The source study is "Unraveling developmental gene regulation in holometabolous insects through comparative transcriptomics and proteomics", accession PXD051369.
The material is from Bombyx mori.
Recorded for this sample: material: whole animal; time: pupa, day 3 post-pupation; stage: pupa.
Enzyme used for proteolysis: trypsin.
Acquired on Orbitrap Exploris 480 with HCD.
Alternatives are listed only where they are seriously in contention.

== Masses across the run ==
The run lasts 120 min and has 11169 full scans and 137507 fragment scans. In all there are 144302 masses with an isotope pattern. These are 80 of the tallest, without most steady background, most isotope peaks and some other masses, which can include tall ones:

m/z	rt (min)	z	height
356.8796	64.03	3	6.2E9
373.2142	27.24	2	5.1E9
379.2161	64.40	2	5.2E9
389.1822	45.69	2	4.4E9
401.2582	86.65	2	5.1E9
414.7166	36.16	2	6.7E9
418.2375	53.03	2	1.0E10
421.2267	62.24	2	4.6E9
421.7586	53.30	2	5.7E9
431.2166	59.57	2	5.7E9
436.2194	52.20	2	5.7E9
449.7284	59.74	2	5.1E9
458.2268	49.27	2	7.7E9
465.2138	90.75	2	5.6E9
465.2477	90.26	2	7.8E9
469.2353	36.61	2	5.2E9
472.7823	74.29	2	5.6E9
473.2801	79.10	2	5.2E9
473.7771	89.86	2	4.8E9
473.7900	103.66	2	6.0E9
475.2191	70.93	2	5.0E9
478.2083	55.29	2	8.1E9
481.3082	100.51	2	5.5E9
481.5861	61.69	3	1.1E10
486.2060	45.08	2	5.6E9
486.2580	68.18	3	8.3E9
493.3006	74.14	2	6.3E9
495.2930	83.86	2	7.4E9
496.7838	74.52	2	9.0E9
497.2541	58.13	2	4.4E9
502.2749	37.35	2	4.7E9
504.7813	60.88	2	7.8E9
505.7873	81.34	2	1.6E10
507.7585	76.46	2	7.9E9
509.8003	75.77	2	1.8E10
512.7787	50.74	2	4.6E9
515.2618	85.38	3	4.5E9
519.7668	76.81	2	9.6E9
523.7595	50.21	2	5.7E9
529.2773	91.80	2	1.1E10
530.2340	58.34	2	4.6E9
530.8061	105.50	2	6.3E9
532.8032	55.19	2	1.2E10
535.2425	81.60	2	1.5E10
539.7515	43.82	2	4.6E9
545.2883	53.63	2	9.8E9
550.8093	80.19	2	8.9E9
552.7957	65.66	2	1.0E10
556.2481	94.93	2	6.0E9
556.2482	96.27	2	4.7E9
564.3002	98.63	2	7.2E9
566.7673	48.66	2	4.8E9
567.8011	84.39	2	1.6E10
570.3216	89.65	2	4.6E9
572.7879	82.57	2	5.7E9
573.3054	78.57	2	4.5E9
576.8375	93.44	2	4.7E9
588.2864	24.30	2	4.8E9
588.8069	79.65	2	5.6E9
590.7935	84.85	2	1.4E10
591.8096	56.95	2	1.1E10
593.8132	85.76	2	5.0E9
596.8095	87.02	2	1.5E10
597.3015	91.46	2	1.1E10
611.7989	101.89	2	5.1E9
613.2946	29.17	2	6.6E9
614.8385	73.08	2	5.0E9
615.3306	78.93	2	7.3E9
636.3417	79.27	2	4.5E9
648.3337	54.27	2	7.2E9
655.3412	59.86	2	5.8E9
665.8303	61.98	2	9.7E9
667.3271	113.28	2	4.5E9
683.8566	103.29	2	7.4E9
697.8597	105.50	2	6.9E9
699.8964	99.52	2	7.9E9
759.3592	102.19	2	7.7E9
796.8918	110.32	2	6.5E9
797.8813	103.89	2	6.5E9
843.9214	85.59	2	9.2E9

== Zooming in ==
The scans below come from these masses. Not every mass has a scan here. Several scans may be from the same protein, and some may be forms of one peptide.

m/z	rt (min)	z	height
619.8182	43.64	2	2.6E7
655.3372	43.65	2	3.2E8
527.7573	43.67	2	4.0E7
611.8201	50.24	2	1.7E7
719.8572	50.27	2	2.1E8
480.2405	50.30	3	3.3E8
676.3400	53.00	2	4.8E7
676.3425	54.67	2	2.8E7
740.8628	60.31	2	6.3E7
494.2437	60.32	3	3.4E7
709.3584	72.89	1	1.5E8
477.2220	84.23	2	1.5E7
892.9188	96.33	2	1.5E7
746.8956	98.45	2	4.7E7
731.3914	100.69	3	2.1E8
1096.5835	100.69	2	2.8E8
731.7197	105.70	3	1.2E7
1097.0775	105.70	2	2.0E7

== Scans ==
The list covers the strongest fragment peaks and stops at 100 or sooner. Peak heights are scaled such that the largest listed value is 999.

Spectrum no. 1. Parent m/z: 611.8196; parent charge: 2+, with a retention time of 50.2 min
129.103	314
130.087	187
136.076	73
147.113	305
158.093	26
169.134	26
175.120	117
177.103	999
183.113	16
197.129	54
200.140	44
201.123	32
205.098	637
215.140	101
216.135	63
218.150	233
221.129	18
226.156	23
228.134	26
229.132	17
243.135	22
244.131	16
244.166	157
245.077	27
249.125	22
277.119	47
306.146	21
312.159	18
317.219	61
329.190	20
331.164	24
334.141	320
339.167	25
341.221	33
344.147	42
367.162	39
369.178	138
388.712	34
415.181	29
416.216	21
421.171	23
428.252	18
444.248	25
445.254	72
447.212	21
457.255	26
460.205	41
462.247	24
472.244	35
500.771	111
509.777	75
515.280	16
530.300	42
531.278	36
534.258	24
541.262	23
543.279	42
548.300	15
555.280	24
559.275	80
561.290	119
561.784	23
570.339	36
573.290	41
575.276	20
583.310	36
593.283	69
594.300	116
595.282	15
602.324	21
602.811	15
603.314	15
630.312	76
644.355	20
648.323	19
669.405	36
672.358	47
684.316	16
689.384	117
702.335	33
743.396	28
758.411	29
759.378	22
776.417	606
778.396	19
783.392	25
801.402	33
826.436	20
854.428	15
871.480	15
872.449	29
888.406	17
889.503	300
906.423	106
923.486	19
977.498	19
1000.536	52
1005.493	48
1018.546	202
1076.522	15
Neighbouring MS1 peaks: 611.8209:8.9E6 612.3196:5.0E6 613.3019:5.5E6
Best candidate: GFEISKDEVAK
Conf.: high, 99%
From: Profilin (Q68HB4)
Labelled peaks:
m/z 129.10: y1-18
m/z 130.09: y1-17
m/z 147.11: y1
m/z 177.10: a2
m/z 200.14: y2-18
m/z 201.12: y2-17
m/z 205.10: b2
m/z 215.14: int EI-28
m/z 216.14: int SK
m/z 218.15: y2
m/z 243.14: int EI
m/z 244.13: int KD
m/z 245.08: int DE
m/z 249.13: int FE-28
m/z 277.12: int FE
m/z 306.15: a3
m/z 317.22: y3
m/z 331.16: int SKD
m/z 334.14: b3
m/z 344.15: int DEV
m/z 388.71: y7(2+)
m/z 415.18: int DEVA
m/z 428.25: y4-18
m/z 444.25: int ISKD
m/z 445.25: y8(2+)
m/z 460.21: int SKDE
m/z 472.24: int KDEV
m/z 500.77: y9-18(2+)
m/z 509.78: y9(2+)
m/z 534.26: b5
m/z 543.28: y5-18
m/z 561.29: y5
m/z 583.31: y10(2+)
m/z 602.81: precursor-18(2+)
m/z 603.31: precursor-17(2+)
m/z 672.36: y6-17
m/z 689.38: y6
m/z 758.41: y7-18
m/z 776.42: y7
m/z 888.41: b8-18
m/z 889.50: y8
m/z 906.42: b8
m/z 977.50: a9
m/z 1000.54: y9-18
m/z 1005.49: b9
m/z 1018.55: y9
m/z 1076.52: b10

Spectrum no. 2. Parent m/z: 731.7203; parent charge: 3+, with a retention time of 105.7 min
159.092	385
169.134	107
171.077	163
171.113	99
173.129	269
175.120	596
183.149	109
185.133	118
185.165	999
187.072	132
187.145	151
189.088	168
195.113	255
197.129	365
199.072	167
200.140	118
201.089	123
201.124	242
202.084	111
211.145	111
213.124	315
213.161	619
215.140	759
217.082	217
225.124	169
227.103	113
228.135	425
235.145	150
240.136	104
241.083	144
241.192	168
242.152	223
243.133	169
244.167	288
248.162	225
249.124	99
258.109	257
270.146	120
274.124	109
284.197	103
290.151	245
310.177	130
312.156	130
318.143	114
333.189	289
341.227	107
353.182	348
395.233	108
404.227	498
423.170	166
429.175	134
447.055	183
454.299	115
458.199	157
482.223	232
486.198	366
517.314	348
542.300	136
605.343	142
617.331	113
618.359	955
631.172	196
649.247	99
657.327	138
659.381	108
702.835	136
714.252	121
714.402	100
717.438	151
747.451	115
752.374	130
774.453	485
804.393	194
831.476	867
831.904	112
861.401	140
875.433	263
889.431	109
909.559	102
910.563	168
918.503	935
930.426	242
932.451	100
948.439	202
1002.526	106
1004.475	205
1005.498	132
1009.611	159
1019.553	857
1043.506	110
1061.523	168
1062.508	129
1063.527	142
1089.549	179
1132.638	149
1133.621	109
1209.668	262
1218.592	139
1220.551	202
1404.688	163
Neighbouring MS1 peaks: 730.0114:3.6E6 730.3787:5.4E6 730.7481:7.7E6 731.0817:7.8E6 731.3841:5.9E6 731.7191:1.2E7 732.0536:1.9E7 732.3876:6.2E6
Best candidate: IVAGFEN(+0.98)ESLLTSGGVTIAGTR
Conf.: fairly high, 95%
From: Profilin (Q68HB4)
Labelled peaks:
m/z 175.12: y1
m/z 185.17: a2
m/z 202.08: int SGG
m/z 213.16: b2
m/z 228.14: int VAG
m/z 242.15: int IAG
m/z 284.20: b3
m/z 333.19: y3
m/z 404.23: y4
m/z 517.31: y5
m/z 617.33: b6
m/z 618.36: y6
m/z 774.45: y8
m/z 831.48: y9
m/z 861.40: b8
m/z 918.50: y10
m/z 930.43: b9-18
m/z 948.44: b9
m/z 1002.53: y11-17
m/z 1019.55: y11
m/z 1043.51: b10-18
m/z 1061.52: b10
m/z 1132.64: y12

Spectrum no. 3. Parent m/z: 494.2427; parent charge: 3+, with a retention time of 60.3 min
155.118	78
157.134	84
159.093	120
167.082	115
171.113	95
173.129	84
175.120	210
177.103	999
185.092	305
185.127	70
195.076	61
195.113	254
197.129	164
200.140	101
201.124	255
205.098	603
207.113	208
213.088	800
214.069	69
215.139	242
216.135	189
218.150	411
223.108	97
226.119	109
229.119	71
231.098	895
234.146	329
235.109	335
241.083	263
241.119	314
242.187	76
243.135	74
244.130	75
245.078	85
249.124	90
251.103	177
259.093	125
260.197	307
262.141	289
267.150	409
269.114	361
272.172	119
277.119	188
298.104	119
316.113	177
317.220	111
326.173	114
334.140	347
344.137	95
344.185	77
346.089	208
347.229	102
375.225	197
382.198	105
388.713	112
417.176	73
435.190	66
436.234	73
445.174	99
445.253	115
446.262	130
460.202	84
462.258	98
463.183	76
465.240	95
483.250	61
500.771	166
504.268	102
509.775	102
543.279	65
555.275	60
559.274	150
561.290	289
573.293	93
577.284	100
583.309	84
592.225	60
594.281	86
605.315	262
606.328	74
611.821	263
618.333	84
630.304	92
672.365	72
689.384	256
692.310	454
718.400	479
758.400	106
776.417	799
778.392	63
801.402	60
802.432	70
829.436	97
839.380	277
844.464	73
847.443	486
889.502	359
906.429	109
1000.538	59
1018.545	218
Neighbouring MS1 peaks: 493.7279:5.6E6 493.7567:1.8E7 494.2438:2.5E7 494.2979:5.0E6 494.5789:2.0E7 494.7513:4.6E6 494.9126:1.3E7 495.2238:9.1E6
Compared with scan 1, the neutral mass is about 258.08 Da heavier. The peaks in common include that scan's y6, y7, y7(2+), y8, y8(2+), y9, y9(2+) and y10(2+). Moved by the same mass: that scan's b2 to 463.18 (b4 here), b3 to 592.23 (b5 here).
Best candidate: (+42.01)-SEGFEISKDEVAK
Conf.: medium, 75%
Other possibilities: something unlisted (very low, 25%)
From: Profilin (Q68HB4), if the peptide is right
Labelled peaks:
m/z 200.14: y2-18
m/z 201.12: y2-17
m/z 218.15: y2
m/z 231.10: a2
m/z 241.08: b2-18
m/z 259.09: b2
m/z 298.10: b3-18
m/z 316.11: b3
m/z 317.22: y3
m/z 334.14: int EGF
m/z 388.71: y7(2+)
m/z 435.19: a4
m/z 445.17: b4-18
m/z 445.25: y8(2+)
m/z 446.26: y4
m/z 460.20: int SKDE
m/z 463.18: b4
m/z 500.77: y9-18(2+)
m/z 509.78: y9(2+)
m/z 543.28: y5-18
m/z 561.29: y5
m/z 583.31: y10(2+)
m/z 592.23: b5
m/z 611.82: y11(2+)
m/z 689.38: y6
m/z 758.40: y7-18
m/z 776.42: y7
m/z 889.50: y8
m/z 1000.54: y9-18
m/z 1018.55: y9

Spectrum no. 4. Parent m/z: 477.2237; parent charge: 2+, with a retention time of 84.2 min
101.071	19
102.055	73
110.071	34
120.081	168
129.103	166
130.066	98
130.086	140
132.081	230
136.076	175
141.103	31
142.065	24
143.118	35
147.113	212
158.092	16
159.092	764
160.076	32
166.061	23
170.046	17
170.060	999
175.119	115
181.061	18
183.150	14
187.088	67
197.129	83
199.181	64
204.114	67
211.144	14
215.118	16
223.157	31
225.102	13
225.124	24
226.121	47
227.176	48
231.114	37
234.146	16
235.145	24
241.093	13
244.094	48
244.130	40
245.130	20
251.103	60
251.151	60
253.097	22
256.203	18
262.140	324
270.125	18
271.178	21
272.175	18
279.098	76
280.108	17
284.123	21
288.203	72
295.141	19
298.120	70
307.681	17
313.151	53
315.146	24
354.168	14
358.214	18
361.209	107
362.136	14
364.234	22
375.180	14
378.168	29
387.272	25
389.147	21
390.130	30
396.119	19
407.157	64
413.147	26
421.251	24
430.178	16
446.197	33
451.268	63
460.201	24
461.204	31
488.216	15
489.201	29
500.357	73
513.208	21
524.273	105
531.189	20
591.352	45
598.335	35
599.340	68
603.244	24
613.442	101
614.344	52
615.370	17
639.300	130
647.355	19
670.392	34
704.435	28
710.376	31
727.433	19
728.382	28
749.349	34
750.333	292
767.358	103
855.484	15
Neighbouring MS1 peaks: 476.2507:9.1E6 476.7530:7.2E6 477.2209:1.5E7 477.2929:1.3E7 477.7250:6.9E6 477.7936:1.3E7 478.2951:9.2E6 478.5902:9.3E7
Best candidate: WQDYVDK
Conf.: high, 99%
From: Profilin (Q68HB4)
Labelled peaks:
m/z 101.07: immonium Q
m/z 129.10: y1-18
m/z 130.09: y1-17
m/z 136.08: immonium Y
m/z 147.11: y1
m/z 159.09: immonium W
m/z 244.13: y2-18
m/z 262.14: y2
m/z 298.12: b2-17
m/z 315.15: b2
m/z 361.21: y3
m/z 375.18: y6-18(2+)
m/z 378.17: int DYV
m/z 407.16: int QDY
m/z 413.15: b3-17
m/z 430.18: b3
m/z 524.27: y4
m/z 639.30: y5
m/z 749.35: y6-18
m/z 750.33: y6-17
m/z 767.36: y6

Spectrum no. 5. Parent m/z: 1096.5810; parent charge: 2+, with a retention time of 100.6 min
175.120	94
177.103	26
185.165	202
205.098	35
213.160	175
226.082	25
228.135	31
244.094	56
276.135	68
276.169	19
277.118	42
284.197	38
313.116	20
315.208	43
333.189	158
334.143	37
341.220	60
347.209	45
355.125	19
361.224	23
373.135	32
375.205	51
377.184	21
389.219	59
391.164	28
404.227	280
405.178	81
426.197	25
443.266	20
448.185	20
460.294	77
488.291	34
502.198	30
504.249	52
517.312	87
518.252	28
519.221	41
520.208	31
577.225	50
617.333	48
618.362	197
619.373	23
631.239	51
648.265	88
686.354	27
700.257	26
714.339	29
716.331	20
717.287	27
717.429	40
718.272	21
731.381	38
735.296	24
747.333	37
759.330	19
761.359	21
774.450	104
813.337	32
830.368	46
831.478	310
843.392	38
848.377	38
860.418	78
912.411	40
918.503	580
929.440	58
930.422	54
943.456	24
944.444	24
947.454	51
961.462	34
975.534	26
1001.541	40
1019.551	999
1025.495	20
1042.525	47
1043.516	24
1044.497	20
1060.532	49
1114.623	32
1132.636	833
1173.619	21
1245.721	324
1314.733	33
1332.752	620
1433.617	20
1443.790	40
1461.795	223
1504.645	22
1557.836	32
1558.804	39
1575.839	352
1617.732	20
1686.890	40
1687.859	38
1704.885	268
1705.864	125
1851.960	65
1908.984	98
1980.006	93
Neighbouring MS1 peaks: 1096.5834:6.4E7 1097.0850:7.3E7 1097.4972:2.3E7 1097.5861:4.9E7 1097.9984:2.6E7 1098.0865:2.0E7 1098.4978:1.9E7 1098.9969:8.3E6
Compared with scan 2, this peptide measures about 0.99 Da lighter. The peaks in common include scan 2's y4, y5, y6, y8, y9, y10, y11 and y12. Shifted by that mass: that scan's b8 to 860.42, b9 to 947.45, b10 to 1060.53.
Best candidate: IVAGFENESLLTSGGVTIAGTR
Conf.: high, 99%
From: Profilin (Q68HB4)
Labelled peaks:
m/z 175.12: y1
m/z 177.10: int GF-28
m/z 185.17: a2
m/z 205.10: int GF
m/z 213.16: b2
m/z 226.08: int EN-18
m/z 228.14: int VAG
m/z 244.09: int EN
m/z 276.14: int AGF
m/z 276.17: y2
m/z 277.12: int FE
m/z 284.20: b3
m/z 333.19: y3
m/z 334.14: int GFE
m/z 341.22: b4
m/z 355.13: int ENE-18
m/z 373.14: int ENE
m/z 375.21: int VAGF
m/z 391.16: int FEN
m/z 404.23: y4
m/z 405.18: int AGFE
m/z 448.19: int GFEN
m/z 460.29: a5
m/z 488.29: b5
m/z 517.31: y5
m/z 520.21: int FENE
m/z 617.33: b6
m/z 618.36: y6
m/z 717.43: y7
m/z 731.38: b7
m/z 774.45: y8
m/z 831.48: y9
m/z 843.39: b8-17
m/z 860.42: b8
m/z 918.50: y10
m/z 929.44: b9-18
m/z 930.42: b9-17
m/z 947.45: b9
m/z 1001.54: y11-18
m/z 1019.55: y11
m/z 1042.53: b10-18
m/z 1043.52: b10-17
m/z 1060.53: b10
m/z 1114.62: y12-18
m/z 1132.64: y12
m/z 1173.62: b11
m/z 1245.72: y13
m/z 1314.73: y14-18
m/z 1332.75: y14
m/z 1443.79: y15-18
m/z 1461.80: y15
m/z 1557.84: y16-18
m/z 1558.80: y16-17
m/z 1575.84: y16
m/z 1687.86: y17-17
m/z 1704.89: y17
m/z 1851.96: y18
m/z 1908.98: y19
m/z 1980.01: y20

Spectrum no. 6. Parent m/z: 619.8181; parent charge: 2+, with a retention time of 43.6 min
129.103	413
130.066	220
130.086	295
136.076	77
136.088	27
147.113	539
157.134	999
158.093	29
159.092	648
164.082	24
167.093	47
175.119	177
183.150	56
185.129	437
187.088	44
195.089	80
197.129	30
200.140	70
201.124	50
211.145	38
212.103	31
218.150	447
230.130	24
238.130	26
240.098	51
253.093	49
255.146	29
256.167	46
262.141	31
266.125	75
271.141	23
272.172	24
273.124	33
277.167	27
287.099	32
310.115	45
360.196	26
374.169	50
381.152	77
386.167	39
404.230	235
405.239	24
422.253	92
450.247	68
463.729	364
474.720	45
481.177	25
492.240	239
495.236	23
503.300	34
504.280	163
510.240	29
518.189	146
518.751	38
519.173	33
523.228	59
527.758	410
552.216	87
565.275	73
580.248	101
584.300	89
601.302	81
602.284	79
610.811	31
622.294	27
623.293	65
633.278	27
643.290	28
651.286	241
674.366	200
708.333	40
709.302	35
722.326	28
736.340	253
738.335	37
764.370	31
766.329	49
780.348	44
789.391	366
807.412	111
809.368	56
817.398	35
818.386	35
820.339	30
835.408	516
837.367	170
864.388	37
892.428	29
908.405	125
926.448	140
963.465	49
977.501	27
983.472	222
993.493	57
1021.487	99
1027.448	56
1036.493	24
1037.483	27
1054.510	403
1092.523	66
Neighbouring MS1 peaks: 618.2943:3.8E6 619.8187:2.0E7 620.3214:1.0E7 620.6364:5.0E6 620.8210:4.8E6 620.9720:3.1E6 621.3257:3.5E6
Best candidate: AIAGHDGNVWAK
Conf.: high, 99%
From: Profilin (Q68HB4)
Labelled peaks:
m/z 129.10: y1-18
m/z 130.09: y1-17
m/z 147.11: y1
m/z 157.13: a2
m/z 159.09: immonium W
m/z 167.09: int GH-28
m/z 185.13: b2
m/z 195.09: int GH
m/z 200.14: y2-18
m/z 201.12: y2-17
m/z 218.15: y2
m/z 253.09: int HD
m/z 256.17: b3
m/z 266.13: int AGH
m/z 271.14: int GNV
m/z 287.10: int DGN
m/z 310.12: int GHD
m/z 381.15: int AGHD
m/z 386.17: int DGNV
m/z 404.23: y3
m/z 422.25: a5
m/z 450.25: b5
m/z 463.73: y8(2+)
m/z 492.24: y9(2+)
m/z 503.30: y4
m/z 518.75: y10-18(2+)
m/z 527.76: y10(2+)
m/z 565.28: b6
m/z 584.30: y11(2+)
m/z 610.81: precursor-18(2+)
m/z 622.29: b7
m/z 674.37: y6
m/z 736.34: b8
m/z 789.39: y7
m/z 807.41: a9
m/z 817.40: b9-18
m/z 818.39: b9-17
m/z 835.41: b9
m/z 926.45: y8
m/z 983.47: y9
m/z 993.49: a10
m/z 1021.49: b10
m/z 1036.49: y10-18
m/z 1037.48: y10-17
m/z 1054.51: y10
m/z 1092.52: b11

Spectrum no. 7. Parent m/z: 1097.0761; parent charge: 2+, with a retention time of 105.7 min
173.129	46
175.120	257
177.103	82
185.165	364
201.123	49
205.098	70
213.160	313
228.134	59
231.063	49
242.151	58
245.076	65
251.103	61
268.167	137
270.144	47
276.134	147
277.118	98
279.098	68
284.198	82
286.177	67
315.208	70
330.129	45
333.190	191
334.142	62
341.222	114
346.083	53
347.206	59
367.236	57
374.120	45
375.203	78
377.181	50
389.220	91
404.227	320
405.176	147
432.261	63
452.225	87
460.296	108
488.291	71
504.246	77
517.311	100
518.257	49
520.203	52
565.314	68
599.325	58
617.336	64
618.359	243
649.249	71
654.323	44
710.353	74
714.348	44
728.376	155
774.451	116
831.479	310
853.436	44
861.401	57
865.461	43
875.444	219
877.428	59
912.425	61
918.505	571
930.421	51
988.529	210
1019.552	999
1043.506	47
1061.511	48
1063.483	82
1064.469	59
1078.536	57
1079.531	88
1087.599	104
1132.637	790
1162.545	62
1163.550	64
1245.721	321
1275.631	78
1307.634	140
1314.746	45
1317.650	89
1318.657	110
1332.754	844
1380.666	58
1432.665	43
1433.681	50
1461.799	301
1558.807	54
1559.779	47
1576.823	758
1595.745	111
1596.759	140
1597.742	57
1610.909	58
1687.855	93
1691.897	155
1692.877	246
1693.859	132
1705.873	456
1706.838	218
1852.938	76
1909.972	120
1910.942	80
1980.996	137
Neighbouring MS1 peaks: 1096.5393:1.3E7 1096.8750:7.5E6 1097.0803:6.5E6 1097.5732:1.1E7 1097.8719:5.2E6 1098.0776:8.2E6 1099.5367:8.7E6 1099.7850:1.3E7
Same neutral mass as scan 2, in a different charge state and at about the same time. Recurring here: scan 2's y4, y5, y6, y8, y9, y10, y11 and y12.
Best candidate: IVAGFEN(+0.98)ESLLTSGGVTIAGTR
Conf.: high, 99%
From: Profilin (Q68HB4)
Labelled peaks:
m/z 173.13: int SL-28
m/z 175.12: y1
m/z 177.10: int GF-28
m/z 185.17: a2
m/z 201.12: int SL
m/z 205.10: int GF
m/z 213.16: b2
m/z 228.13: int VAG
m/z 242.15: int IAG
m/z 245.08: int EN(+0.98)
m/z 268.17: int TIA-18
m/z 276.13: int AGF
m/z 277.12: int FE
m/z 284.20: b3
m/z 286.18: int TIA
m/z 333.19: y3
m/z 334.14: int GFE
m/z 341.22: b4
m/z 374.12: int EN(+0.98)E
m/z 375.20: int VAGF
m/z 404.23: y4
m/z 405.18: int AGFE
m/z 460.30: a5
m/z 488.29: b5
m/z 517.31: y5
m/z 599.33: b6-18
m/z 617.34: b6
m/z 618.36: y6
m/z 714.35: b7-18
m/z 774.45: y8
m/z 831.48: y9
m/z 853.44: y17(2+)
m/z 861.40: b8
m/z 918.51: y10
m/z 930.42: b9-18
m/z 1019.55: y11
m/z 1043.51: b10-18
m/z 1061.51: b10
m/z 1132.64: y12
m/z 1245.72: y13
m/z 1314.75: y14-18
m/z 1332.75: y14
m/z 1461.80: y15
m/z 1558.81: y16-18
m/z 1576.82: y16
m/z 1687.86: y17-18
m/z 1705.87: y17
m/z 1852.94: y18
m/z 1909.97: y19
m/z 1981.00: y20

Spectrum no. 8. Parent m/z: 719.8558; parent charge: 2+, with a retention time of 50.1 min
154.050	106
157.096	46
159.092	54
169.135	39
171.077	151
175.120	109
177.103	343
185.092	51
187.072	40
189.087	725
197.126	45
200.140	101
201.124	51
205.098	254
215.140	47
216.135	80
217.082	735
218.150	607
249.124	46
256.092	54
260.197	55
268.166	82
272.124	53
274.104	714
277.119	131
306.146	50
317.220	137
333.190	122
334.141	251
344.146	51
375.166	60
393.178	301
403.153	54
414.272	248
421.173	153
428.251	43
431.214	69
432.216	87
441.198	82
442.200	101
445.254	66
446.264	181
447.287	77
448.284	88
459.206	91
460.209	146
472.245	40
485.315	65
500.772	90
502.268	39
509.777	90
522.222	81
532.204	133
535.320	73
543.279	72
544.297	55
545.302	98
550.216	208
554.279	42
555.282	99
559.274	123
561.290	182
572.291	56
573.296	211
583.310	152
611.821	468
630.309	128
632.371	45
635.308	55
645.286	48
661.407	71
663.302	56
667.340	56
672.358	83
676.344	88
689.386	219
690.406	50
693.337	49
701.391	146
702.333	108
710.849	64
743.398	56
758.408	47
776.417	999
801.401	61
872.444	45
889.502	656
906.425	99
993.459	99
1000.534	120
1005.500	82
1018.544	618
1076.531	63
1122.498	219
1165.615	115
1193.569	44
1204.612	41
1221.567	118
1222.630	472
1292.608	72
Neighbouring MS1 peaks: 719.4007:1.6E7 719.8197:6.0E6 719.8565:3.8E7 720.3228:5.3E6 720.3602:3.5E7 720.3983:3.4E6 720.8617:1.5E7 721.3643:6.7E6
Against scan 1, this peptide measures about 216.07 Da heavier. The two peak together, so the shorter may have broken off the longer in the ion source. Shared peaks include that scan's y5, y6, y7, y8, y8(2+), y9, y9(2+) and y10(2+). Moved by the same mass: scan 1's b2 to 421.17 (b4 here), b3 to 550.22 (b5 here), b8 to 1122.50 (b10 here), b9 to 1221.57 (b11 here), b10 to 1292.61 (b12 here).
Best candidate: SEGFEISKDEVAK
Conf.: high, 99%
From: Profilin (Q68HB4)
Labelled peaks:
m/z 177.10: int GF-28
m/z 187.07: int EG
m/z 189.09: a2
m/z 200.14: y2-18
m/z 201.12: y2-17
m/z 205.10: int GF
m/z 216.14: int SK
m/z 217.08: b2
m/z 218.15: y2
m/z 249.12: int FE-28
m/z 256.09: b3-18
m/z 274.10: b3
m/z 277.12: int FE
m/z 317.22: y3
m/z 334.14: int EGF
m/z 344.15: int DEV
m/z 393.18: a4
m/z 421.17: b4
m/z 428.25: y4-18
m/z 445.25: y8(2+)
m/z 446.26: y4
m/z 460.21: int SKDE
m/z 472.25: int KDEV
m/z 500.77: y9-18(2+)
m/z 509.78: y9(2+)
m/z 522.22: a5
m/z 532.20: b5-18
m/z 543.28: y5-18
m/z 550.22: b5
m/z 561.29: y5
m/z 583.31: y10(2+)
m/z 611.82: y11(2+)
m/z 635.31: a6
m/z 645.29: b6-18
m/z 663.30: b6
m/z 667.34: y12-18(2+)
m/z 672.36: y6-17
m/z 676.34: y12(2+)
m/z 689.39: y6
m/z 710.85: precursor-18(2+)
m/z 758.41: y7-18
m/z 776.42: y7
m/z 889.50: y8
m/z 993.46: b9
m/z 1000.53: y9-18
m/z 1018.54: y9
m/z 1122.50: b10
m/z 1165.62: y10
m/z 1193.57: a11
m/z 1221.57: b11
m/z 1222.63: y11
m/z 1292.61: b12

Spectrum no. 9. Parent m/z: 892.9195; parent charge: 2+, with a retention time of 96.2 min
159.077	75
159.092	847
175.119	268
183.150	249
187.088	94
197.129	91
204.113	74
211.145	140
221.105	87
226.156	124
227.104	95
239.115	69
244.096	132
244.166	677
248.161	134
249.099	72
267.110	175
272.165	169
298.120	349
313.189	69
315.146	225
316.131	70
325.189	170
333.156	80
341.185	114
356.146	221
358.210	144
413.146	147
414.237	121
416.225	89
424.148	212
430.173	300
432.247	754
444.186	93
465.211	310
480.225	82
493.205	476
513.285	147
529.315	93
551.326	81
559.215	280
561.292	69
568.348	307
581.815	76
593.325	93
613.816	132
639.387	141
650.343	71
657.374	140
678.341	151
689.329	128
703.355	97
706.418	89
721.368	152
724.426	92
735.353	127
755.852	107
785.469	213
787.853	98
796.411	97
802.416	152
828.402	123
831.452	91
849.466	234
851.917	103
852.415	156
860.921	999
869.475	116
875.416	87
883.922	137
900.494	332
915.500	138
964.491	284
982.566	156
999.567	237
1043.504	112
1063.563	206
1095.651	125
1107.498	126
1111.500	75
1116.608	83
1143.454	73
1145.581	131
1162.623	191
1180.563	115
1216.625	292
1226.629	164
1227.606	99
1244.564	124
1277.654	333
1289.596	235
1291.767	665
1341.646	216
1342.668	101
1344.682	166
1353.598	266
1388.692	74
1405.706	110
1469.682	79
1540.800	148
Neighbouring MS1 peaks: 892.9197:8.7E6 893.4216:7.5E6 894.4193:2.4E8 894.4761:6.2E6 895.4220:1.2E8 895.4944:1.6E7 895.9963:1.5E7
Best candidate: (+42.01)-SWQDYVDKQLM(+15.99)ASR
Conf.: high, 99%
From: Profilin (Q68HB4)
Labelled peaks:
m/z 159.09: immonium W
m/z 175.12: y1
m/z 298.12: b2-18
m/z 316.13: b2
m/z 416.23: y7-18(2+)
m/z 430.17: int WQD
m/z 444.19: b3
m/z 480.23: y4
m/z 529.32: y5-64
m/z 559.22: b4
m/z 581.82: y10-64(2+)
m/z 613.82: y10(2+)
m/z 657.37: y6-64
m/z 703.36: y6-18
m/z 721.37: y6
m/z 735.35: y12(2+)
m/z 785.47: y7-64
m/z 828.40: y13(2+)
m/z 831.45: y7-18
m/z 849.47: y7
m/z 860.92: precursor-64(2+)
m/z 883.92: precursor-18(2+)
m/z 900.49: y8-64
m/z 964.49: y8
m/z 999.57: y9-64
m/z 1063.56: y9
m/z 1162.62: y10-64
m/z 1226.63: y10
m/z 1277.65: y11-64
m/z 1341.65: y11
m/z 1405.71: y12-64

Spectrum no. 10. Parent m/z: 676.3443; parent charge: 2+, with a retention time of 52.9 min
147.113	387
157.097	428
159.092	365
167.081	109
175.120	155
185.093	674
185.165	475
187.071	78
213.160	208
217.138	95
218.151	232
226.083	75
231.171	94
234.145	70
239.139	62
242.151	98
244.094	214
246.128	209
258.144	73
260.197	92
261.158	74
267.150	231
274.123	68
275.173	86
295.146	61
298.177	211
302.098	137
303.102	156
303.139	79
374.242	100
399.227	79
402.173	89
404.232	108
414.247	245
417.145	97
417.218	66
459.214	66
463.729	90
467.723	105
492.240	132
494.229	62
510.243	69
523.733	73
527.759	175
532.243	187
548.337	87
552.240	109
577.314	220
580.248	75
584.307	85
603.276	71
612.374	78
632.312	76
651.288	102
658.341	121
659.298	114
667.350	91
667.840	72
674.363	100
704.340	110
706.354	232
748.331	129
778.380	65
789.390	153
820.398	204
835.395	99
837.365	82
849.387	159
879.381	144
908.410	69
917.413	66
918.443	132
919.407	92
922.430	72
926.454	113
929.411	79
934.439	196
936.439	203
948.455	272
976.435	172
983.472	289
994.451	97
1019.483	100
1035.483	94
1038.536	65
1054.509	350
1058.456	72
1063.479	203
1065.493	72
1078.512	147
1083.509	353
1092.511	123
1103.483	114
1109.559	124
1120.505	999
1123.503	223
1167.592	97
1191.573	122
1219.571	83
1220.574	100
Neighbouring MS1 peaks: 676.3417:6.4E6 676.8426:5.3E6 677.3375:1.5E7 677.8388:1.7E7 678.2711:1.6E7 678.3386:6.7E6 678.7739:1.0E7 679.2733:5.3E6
Relative to scan 6, the neutral mass is about 113.05 Da heavier. Recurring here: that scan's y6, y7, y8, y8(2+), y9, y9(2+), y10 and y10(2+). Moved by the same mass: that scan's b2 to 298.18 (b3 here), b8 to 849.39 (b9 here), b9 to 948.46 (b10 here).
Best candidate: (+42.01)-AAIAGHDGNVWAK
Conf.: medium, 80%
Other possibilities: something unlisted (very low, 20%)
From: Profilin (Q68HB4), if the peptide is right
Labelled peaks:
m/z 147.11: y1
m/z 157.10: a2
m/z 159.09: immonium W
m/z 167.08: b2-18
m/z 185.09: b2
m/z 218.15: y2
m/z 242.15: int IAG
m/z 298.18: b3
m/z 404.23: y3
m/z 463.73: y8(2+)
m/z 492.24: y9(2+)
m/z 527.76: y10(2+)
m/z 674.36: y6
m/z 789.39: y7
m/z 849.39: b9
m/z 926.45: y8
m/z 948.46: b10
m/z 983.47: y9
m/z 1054.51: y10
m/z 1167.59: y11

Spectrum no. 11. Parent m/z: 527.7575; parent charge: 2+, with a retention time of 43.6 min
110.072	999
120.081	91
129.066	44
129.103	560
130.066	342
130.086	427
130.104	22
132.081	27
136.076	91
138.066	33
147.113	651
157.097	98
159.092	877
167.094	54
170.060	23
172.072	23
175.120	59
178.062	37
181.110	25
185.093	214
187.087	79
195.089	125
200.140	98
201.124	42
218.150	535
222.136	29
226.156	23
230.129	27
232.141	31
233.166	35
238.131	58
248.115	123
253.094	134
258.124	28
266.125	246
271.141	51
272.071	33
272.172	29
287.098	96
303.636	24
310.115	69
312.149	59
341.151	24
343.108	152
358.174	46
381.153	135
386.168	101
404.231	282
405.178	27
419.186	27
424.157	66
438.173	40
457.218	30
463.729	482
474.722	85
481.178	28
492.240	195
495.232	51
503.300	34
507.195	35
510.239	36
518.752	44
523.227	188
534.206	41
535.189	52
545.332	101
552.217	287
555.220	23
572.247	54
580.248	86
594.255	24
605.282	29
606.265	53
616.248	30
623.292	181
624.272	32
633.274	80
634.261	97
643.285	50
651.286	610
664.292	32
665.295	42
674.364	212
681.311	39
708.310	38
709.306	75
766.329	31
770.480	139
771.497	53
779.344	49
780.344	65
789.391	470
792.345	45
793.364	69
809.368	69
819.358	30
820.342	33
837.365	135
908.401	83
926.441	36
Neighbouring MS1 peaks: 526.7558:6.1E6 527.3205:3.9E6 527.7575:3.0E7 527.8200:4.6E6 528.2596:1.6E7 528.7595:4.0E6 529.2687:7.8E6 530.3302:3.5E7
Against scan 6, this peptide measures about 184.12 Da lighter. The two peak together, so the shorter may have broken off the longer in the ion source. The peaks in common include scan 6's y1, y2, y3, y4, y6, y7, y8(2+) and y9(2+). Shifted by that mass: scan 6's b5 to 266.13 (b3 here), b6 to 381.15 (b4 here), b7 to 438.17 (b5 here), b8 to 552.22 (b6 here), b9 to 651.29 (b7 here).
Best candidate: AGHDGNVWAK
Conf.: high, 99%
From: Profilin (Q68HB4)
Labelled peaks:
m/z 110.07: immonium H
m/z 129.07: b2
m/z 129.10: y1-18
m/z 130.09: y1-17
m/z 130.10: y1-18+i
m/z 147.11: y1
m/z 159.09: immonium W
m/z 167.09: int GH-28
m/z 172.07: int GN
m/z 195.09: int GH
m/z 200.14: y2-18
m/z 201.12: y2-17
m/z 218.15: y2
m/z 230.13: int WA-28
m/z 238.13: a3
m/z 248.12: b3-18
m/z 253.09: int HD
m/z 258.12: int WA
m/z 266.13: b3
m/z 271.14: int GNV
m/z 287.10: int DGN
m/z 310.12: int GHD
m/z 381.15: b4
m/z 386.17: int DGNV
m/z 404.23: y3
m/z 419.19: b8(2+)
m/z 424.16: int HDGN
m/z 438.17: b5
m/z 457.22: int GNVW
m/z 463.73: y8(2+)
m/z 492.24: y9(2+)
m/z 503.30: y4
m/z 518.75: precursor-18(2+)
m/z 534.21: b6-18
m/z 535.19: b6-17
m/z 552.22: b6
m/z 623.29: a7
m/z 633.27: b7-18
m/z 634.26: b7-17
m/z 651.29: b7
m/z 674.36: y6
m/z 789.39: y7
m/z 809.37: a8
m/z 819.36: b8-18
m/z 820.34: b8-17
m/z 837.37: b8
m/z 908.40: b9

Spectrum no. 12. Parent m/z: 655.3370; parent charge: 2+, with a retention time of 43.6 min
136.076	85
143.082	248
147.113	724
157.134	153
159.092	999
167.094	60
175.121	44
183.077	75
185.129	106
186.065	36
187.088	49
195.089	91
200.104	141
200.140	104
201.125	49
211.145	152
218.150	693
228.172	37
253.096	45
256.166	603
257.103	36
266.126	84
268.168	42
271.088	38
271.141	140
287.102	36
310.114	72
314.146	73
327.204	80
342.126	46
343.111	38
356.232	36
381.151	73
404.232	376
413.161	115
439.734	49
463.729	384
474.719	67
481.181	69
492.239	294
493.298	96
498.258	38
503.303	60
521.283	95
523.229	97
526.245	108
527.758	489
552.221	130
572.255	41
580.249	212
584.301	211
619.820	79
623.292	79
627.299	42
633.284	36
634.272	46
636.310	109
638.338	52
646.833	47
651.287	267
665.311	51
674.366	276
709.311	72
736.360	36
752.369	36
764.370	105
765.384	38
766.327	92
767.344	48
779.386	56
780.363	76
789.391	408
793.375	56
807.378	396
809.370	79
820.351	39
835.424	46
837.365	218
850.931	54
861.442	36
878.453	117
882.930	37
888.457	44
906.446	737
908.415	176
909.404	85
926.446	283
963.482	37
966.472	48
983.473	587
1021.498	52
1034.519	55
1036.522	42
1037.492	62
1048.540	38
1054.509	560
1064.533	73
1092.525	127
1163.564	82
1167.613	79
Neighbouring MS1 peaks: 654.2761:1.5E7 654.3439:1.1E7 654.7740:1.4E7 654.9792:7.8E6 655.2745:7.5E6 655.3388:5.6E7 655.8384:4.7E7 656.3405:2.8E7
Against scan 6, this peptide measures about 71.04 Da heavier. The two peak together, so the shorter may have broken off the longer in the ion source. Recurring here: scan 6's y7, y8, y8(2+), y9, y9(2+), y10, y10(2+) and y11(2+). Shifted by that mass: scan 6's b2 to 256.17 (b3 here), b3 to 327.20 (b4 here), b5 to 521.28 (b6 here), b6 to 636.31 (b7 here), b8 to 807.38 (b9 here).
Best candidate: AAIAGHDGNVWAK
Conf.: high, 99%
From: Profilin (Q68HB4)
Labelled peaks:
m/z 143.08: b2
m/z 147.11: y1
m/z 157.13: int AI-28
m/z 159.09: immonium W
m/z 167.09: int GH-28
m/z 185.13: int AI
m/z 195.09: int GH
m/z 200.14: y2-18
m/z 201.13: y2-17
m/z 218.15: y2
m/z 228.17: a3
m/z 253.10: int HD
m/z 256.17: b3
m/z 266.13: int AGH
m/z 271.14: int GNV
m/z 310.11: int GHD
m/z 327.20: b4
m/z 381.15: int AGHD
m/z 404.23: y3
m/z 463.73: y8(2+)
m/z 492.24: y9(2+)
m/z 503.30: y4
m/z 521.28: b6
m/z 527.76: y10(2+)
m/z 584.30: y11(2+)
m/z 619.82: y12(2+)
m/z 636.31: b7
m/z 674.37: y6
m/z 779.39: a9
m/z 789.39: y7
m/z 807.38: b9
m/z 878.45: a10
m/z 906.45: b10
m/z 926.45: y8
m/z 983.47: y9
m/z 1037.49: y10-17
m/z 1054.51: y10
m/z 1064.53: a11
m/z 1092.53: b11
m/z 1163.56: b12

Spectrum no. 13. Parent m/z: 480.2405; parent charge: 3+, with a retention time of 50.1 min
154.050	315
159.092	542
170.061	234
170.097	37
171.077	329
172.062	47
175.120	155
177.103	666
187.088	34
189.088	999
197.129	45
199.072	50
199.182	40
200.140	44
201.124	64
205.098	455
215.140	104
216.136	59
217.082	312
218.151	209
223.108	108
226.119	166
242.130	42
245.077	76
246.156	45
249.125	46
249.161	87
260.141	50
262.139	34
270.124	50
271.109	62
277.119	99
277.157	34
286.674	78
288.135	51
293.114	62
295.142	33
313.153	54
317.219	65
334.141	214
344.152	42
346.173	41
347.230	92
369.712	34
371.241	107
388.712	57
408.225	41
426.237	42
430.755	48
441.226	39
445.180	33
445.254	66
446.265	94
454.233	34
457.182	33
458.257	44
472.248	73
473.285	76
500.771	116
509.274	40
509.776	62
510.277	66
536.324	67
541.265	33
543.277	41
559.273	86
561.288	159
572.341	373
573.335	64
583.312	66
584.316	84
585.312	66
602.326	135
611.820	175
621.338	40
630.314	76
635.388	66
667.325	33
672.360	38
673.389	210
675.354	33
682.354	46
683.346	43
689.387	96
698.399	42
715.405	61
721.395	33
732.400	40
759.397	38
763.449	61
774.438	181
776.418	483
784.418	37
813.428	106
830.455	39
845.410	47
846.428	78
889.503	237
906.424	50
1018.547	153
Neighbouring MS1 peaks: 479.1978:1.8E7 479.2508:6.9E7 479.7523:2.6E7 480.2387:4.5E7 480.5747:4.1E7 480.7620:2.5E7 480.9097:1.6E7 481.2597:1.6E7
The same neutral mass as scan 8, in a different charge state and at about the same time. Shared peaks include scan 8's y6, y7, y8, y8(2+), y9, y9(2+), y10(2+) and y11(2+).
Best candidate: SEGFEISKDEVAK
Conf.: high, 99%
From: Profilin (Q68HB4)
Labelled peaks:
m/z 189.09: a2
m/z 199.07: b2-18
m/z 200.14: y2-18
m/z 201.12: y2-17
m/z 217.08: b2
m/z 218.15: y2
m/z 317.22: y3
m/z 334.14: int EGF
m/z 388.71: y7(2+)
m/z 445.25: y8(2+)
m/z 446.27: y4
m/z 500.77: y9-18(2+)
m/z 509.78: y9(2+)
m/z 510.28: y9(2+)+i
m/z 543.28: y5-18
m/z 561.29: y5
m/z 583.31: y10(2+)
m/z 611.82: y11(2+)
m/z 672.36: y6-17
m/z 689.39: y6
m/z 759.40: y7-17
m/z 776.42: y7
m/z 889.50: y8
m/z 1018.55: y9
Apparently also in the isolation window: WTTPQSIK (2+, m/z 480.76): b2 288.14, y3 347.23, y5 572.34, y6 673.39, y7 774.44

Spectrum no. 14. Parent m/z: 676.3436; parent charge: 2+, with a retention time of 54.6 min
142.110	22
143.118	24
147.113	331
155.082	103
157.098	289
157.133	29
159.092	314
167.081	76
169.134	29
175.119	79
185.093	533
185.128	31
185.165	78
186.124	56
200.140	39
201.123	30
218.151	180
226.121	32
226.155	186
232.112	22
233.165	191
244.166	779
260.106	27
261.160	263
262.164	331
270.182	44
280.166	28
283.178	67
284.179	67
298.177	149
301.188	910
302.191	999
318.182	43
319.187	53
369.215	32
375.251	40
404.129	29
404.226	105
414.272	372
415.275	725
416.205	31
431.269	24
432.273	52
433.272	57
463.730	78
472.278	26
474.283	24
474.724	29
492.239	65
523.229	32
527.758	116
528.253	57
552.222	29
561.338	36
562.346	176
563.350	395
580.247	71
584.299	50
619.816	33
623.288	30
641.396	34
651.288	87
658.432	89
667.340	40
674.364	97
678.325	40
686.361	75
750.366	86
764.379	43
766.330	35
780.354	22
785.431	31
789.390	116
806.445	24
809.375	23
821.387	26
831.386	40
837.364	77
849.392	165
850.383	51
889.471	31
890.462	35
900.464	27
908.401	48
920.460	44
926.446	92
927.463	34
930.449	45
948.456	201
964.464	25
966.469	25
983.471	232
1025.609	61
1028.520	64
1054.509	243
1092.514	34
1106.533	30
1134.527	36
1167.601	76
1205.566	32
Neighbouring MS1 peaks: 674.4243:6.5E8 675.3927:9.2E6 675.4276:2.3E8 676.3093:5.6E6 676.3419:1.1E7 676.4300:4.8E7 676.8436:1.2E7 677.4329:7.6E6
Relative to scan 12, this peptide measures about 42.01 Da heavier. The peaks in common include that scan's y8, y8(2+), y9, y9(2+), y10, y10(2+), y11(2+) and y12(2+). Shifted by that mass: scan 12's b2 to 185.09, b3 to 298.18, b4 to 369.22, b7 to 678.33, b9 to 849.39.
Best candidate: (+42.01)-AAIAGHDGNVWAK
Conf.: medium, 75%
Other possibilities: something unlisted (very low, 25%)
From: Profilin (Q68HB4), if the peptide is right
Labelled peaks:
m/z 147.11: y1
m/z 157.10: a2
m/z 159.09: immonium W
m/z 167.08: b2-18
m/z 185.09: b2
m/z 200.14: y2-18
m/z 201.12: y2-17
m/z 218.15: y2
m/z 270.18: a3
m/z 280.17: b3-18
m/z 298.18: b3
m/z 369.22: b4
m/z 404.23: y3
m/z 463.73: y8(2+)
m/z 492.24: y9(2+)
m/z 527.76: y10(2+)
m/z 584.30: y11(2+)
m/z 619.82: y12(2+)
m/z 667.34: precursor-18(2+)
m/z 674.36: y6
m/z 678.33: b7
m/z 789.39: y7
m/z 821.39: a9
m/z 831.39: b9-18
m/z 849.39: b9
m/z 920.46: a10
m/z 926.45: y8
m/z 930.45: b10-18
m/z 948.46: b10
m/z 983.47: y9
m/z 1054.51: y10
m/z 1106.53: a11
m/z 1134.53: b11
m/z 1167.60: y11
m/z 1205.57: b12

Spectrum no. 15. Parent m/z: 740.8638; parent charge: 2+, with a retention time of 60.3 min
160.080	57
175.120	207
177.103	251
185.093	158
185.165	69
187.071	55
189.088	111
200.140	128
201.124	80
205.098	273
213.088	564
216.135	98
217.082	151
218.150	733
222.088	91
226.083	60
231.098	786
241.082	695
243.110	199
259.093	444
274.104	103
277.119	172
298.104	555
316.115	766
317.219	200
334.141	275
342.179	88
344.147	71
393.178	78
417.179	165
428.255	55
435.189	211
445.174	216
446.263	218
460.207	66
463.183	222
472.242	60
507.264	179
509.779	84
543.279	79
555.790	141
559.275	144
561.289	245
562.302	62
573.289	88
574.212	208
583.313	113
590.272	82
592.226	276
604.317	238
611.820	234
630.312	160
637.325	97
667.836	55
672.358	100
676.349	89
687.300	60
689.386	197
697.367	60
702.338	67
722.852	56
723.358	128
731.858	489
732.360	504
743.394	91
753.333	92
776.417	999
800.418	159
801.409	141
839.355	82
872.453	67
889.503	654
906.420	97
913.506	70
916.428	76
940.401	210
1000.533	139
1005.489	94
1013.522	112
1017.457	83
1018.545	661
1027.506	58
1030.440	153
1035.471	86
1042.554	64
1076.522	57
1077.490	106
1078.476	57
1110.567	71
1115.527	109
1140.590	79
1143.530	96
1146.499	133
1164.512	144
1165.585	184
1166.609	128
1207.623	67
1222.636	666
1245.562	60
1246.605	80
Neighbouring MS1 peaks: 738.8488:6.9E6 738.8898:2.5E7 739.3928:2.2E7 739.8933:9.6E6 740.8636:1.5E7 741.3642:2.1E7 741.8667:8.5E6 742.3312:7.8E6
Compared with scan 13, this peptide measures about 42.01 Da heavier. Shared peaks include that scan's y5, y6, y7, y8, y9, y9(2+), y10(2+) and y11(2+). Moved by the same mass: scan 13's b2 to 259.09.
Best candidate: (+42.01)-SEGFEISKDEVAK
Conf.: fairly high, 85%
Other possibilities: something unlisted (very low, 15%)
From: Profilin (Q68HB4)
Labelled peaks:
m/z 177.10: int GF-28
m/z 187.07: int EG
m/z 200.14: y2-18
m/z 201.12: y2-17
m/z 205.10: int GF
m/z 216.14: int SK
m/z 218.15: y2
m/z 231.10: a2
m/z 241.08: b2-18
m/z 259.09: b2
m/z 277.12: int FE
m/z 298.10: b3-18
m/z 316.12: b3
m/z 317.22: y3
m/z 334.14: int EGF
m/z 344.15: int DEV
m/z 428.26: y4-18
m/z 435.19: a4
m/z 445.17: b4-18
m/z 446.26: y4
m/z 460.21: int SKDE
m/z 463.18: b4
m/z 472.24: int KDEV
m/z 509.78: y9(2+)
m/z 543.28: y5-18
m/z 561.29: y5
m/z 574.21: b5-18
m/z 583.31: y10(2+)
m/z 592.23: b5
m/z 611.82: y11(2+)
m/z 667.84: y12-17(2+)
m/z 672.36: y6-17
m/z 676.35: y12(2+)
m/z 687.30: b6-18
m/z 689.39: y6
m/z 731.86: precursor-18(2+)
m/z 732.36: precursor-18(2+)+i
m/z 776.42: y7
m/z 889.50: y8
m/z 1000.53: y9-18
m/z 1017.46: b9-18
m/z 1018.55: y9
m/z 1035.47: b9
m/z 1146.50: b10-18
m/z 1164.51: b10
m/z 1222.64: y11
m/z 1245.56: b11-18

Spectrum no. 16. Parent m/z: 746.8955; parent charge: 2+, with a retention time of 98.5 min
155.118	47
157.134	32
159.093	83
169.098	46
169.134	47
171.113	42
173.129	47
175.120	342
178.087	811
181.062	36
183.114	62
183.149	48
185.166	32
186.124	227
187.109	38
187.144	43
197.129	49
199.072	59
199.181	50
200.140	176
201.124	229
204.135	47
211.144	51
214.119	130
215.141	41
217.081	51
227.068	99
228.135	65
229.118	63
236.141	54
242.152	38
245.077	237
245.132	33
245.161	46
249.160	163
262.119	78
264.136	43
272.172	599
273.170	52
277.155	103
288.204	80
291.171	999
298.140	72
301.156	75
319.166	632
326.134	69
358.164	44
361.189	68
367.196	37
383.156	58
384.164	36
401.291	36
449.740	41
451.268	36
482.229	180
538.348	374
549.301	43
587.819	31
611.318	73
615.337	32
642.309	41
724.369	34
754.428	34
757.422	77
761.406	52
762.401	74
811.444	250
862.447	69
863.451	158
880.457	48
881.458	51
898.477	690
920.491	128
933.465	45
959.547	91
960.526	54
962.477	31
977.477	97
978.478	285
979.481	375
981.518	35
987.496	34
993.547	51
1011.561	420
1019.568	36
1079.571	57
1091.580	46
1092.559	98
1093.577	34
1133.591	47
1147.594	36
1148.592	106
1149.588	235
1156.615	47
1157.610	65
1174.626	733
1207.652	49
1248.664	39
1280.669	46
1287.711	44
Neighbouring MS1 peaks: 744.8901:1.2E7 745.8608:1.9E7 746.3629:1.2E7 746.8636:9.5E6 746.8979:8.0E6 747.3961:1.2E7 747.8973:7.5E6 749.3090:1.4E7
Best candidate: (+42.01)-YIYLSGTDHIIR
Conf.: medium, 80%
Other possibilities: something unlisted (very low, 20%)
From: Profilin (Q68HB4), if the peptide is right
Labelled peaks:
m/z 173.13: int LS-28
m/z 175.12: y1
m/z 178.09: a1
m/z 183.11: int LS-18
m/z 199.07: int TD-18
m/z 201.12: int LS
m/z 217.08: int TD
m/z 249.16: int IY-28
m/z 277.16: int IY
m/z 288.20: y2
m/z 291.17: a2
m/z 301.16: b2-18
m/z 319.17: b2
m/z 401.29: y3
m/z 449.74: y8(2+)
m/z 482.23: b3
m/z 538.35: y4
m/z 587.82: y10(2+)
m/z 754.43: y6
m/z 811.44: y7
m/z 881.46: y8-17
m/z 898.48: y8
m/z 993.55: y9-18
m/z 1011.56: y9
m/z 1156.62: y10-18
m/z 1157.61: y10-18+i
m/z 1174.63: y10
m/z 1287.71: y11

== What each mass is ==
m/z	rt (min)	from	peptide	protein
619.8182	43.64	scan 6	AIAGHDGNVWAK	Profilin (Q68HB4)
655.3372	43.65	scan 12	AAIAGHDGNVWAK	Profilin (Q68HB4)
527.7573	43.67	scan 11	AGHDGNVWAK	Profilin (Q68HB4)
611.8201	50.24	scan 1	GFEISKDEVAK	Profilin (Q68HB4)
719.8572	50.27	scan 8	SEGFEISKDEVAK	Profilin (Q68HB4)
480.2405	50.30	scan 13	SEGFEISKDEVAK	Profilin (Q68HB4)
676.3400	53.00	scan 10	(+42.01)-AAIAGHDGNVWAK (uncertain)	Profilin (Q68HB4), if the peptide is right
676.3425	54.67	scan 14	(+42.01)-AAIAGHDGNVWAK (uncertain)	Profilin (Q68HB4), if the peptide is right
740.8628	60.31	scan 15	(+42.01)-SEGFEISKDEVAK	Profilin (Q68HB4)
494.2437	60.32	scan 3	(+42.01)-SEGFEISKDEVAK (uncertain)	Profilin (Q68HB4), if the peptide is right
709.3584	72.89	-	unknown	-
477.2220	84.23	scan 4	WQDYVDK	Profilin (Q68HB4)
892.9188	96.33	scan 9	(+42.01)-SWQDYVDKQLM(+15.99)ASR	Profilin (Q68HB4)
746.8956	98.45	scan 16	(+42.01)-YIYLSGTDHIIR (uncertain)	Profilin (Q68HB4), if the peptide is right
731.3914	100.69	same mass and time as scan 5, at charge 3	IVAGFENESLLTSGGVTIAGTR	Profilin (Q68HB4)
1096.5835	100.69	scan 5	IVAGFENESLLTSGGVTIAGTR	Profilin (Q68HB4)
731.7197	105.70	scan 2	IVAGFEN(+0.98)ESLLTSGGVTIAGTR	Profilin (Q68HB4)
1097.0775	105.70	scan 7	IVAGFEN(+0.98)ESLLTSGGVTIAGTR	Profilin (Q68HB4)

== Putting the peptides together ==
- Scans 1, 2, 4, 5, 6, 7, 8, 9, 11, 12, 13 and 15: 8 peptides of Profilin (Q68HB4). These scans cover residues 2-15 and 20-67 of its 126 residues. Scans 3, 10, 14 and 16 may belong here too.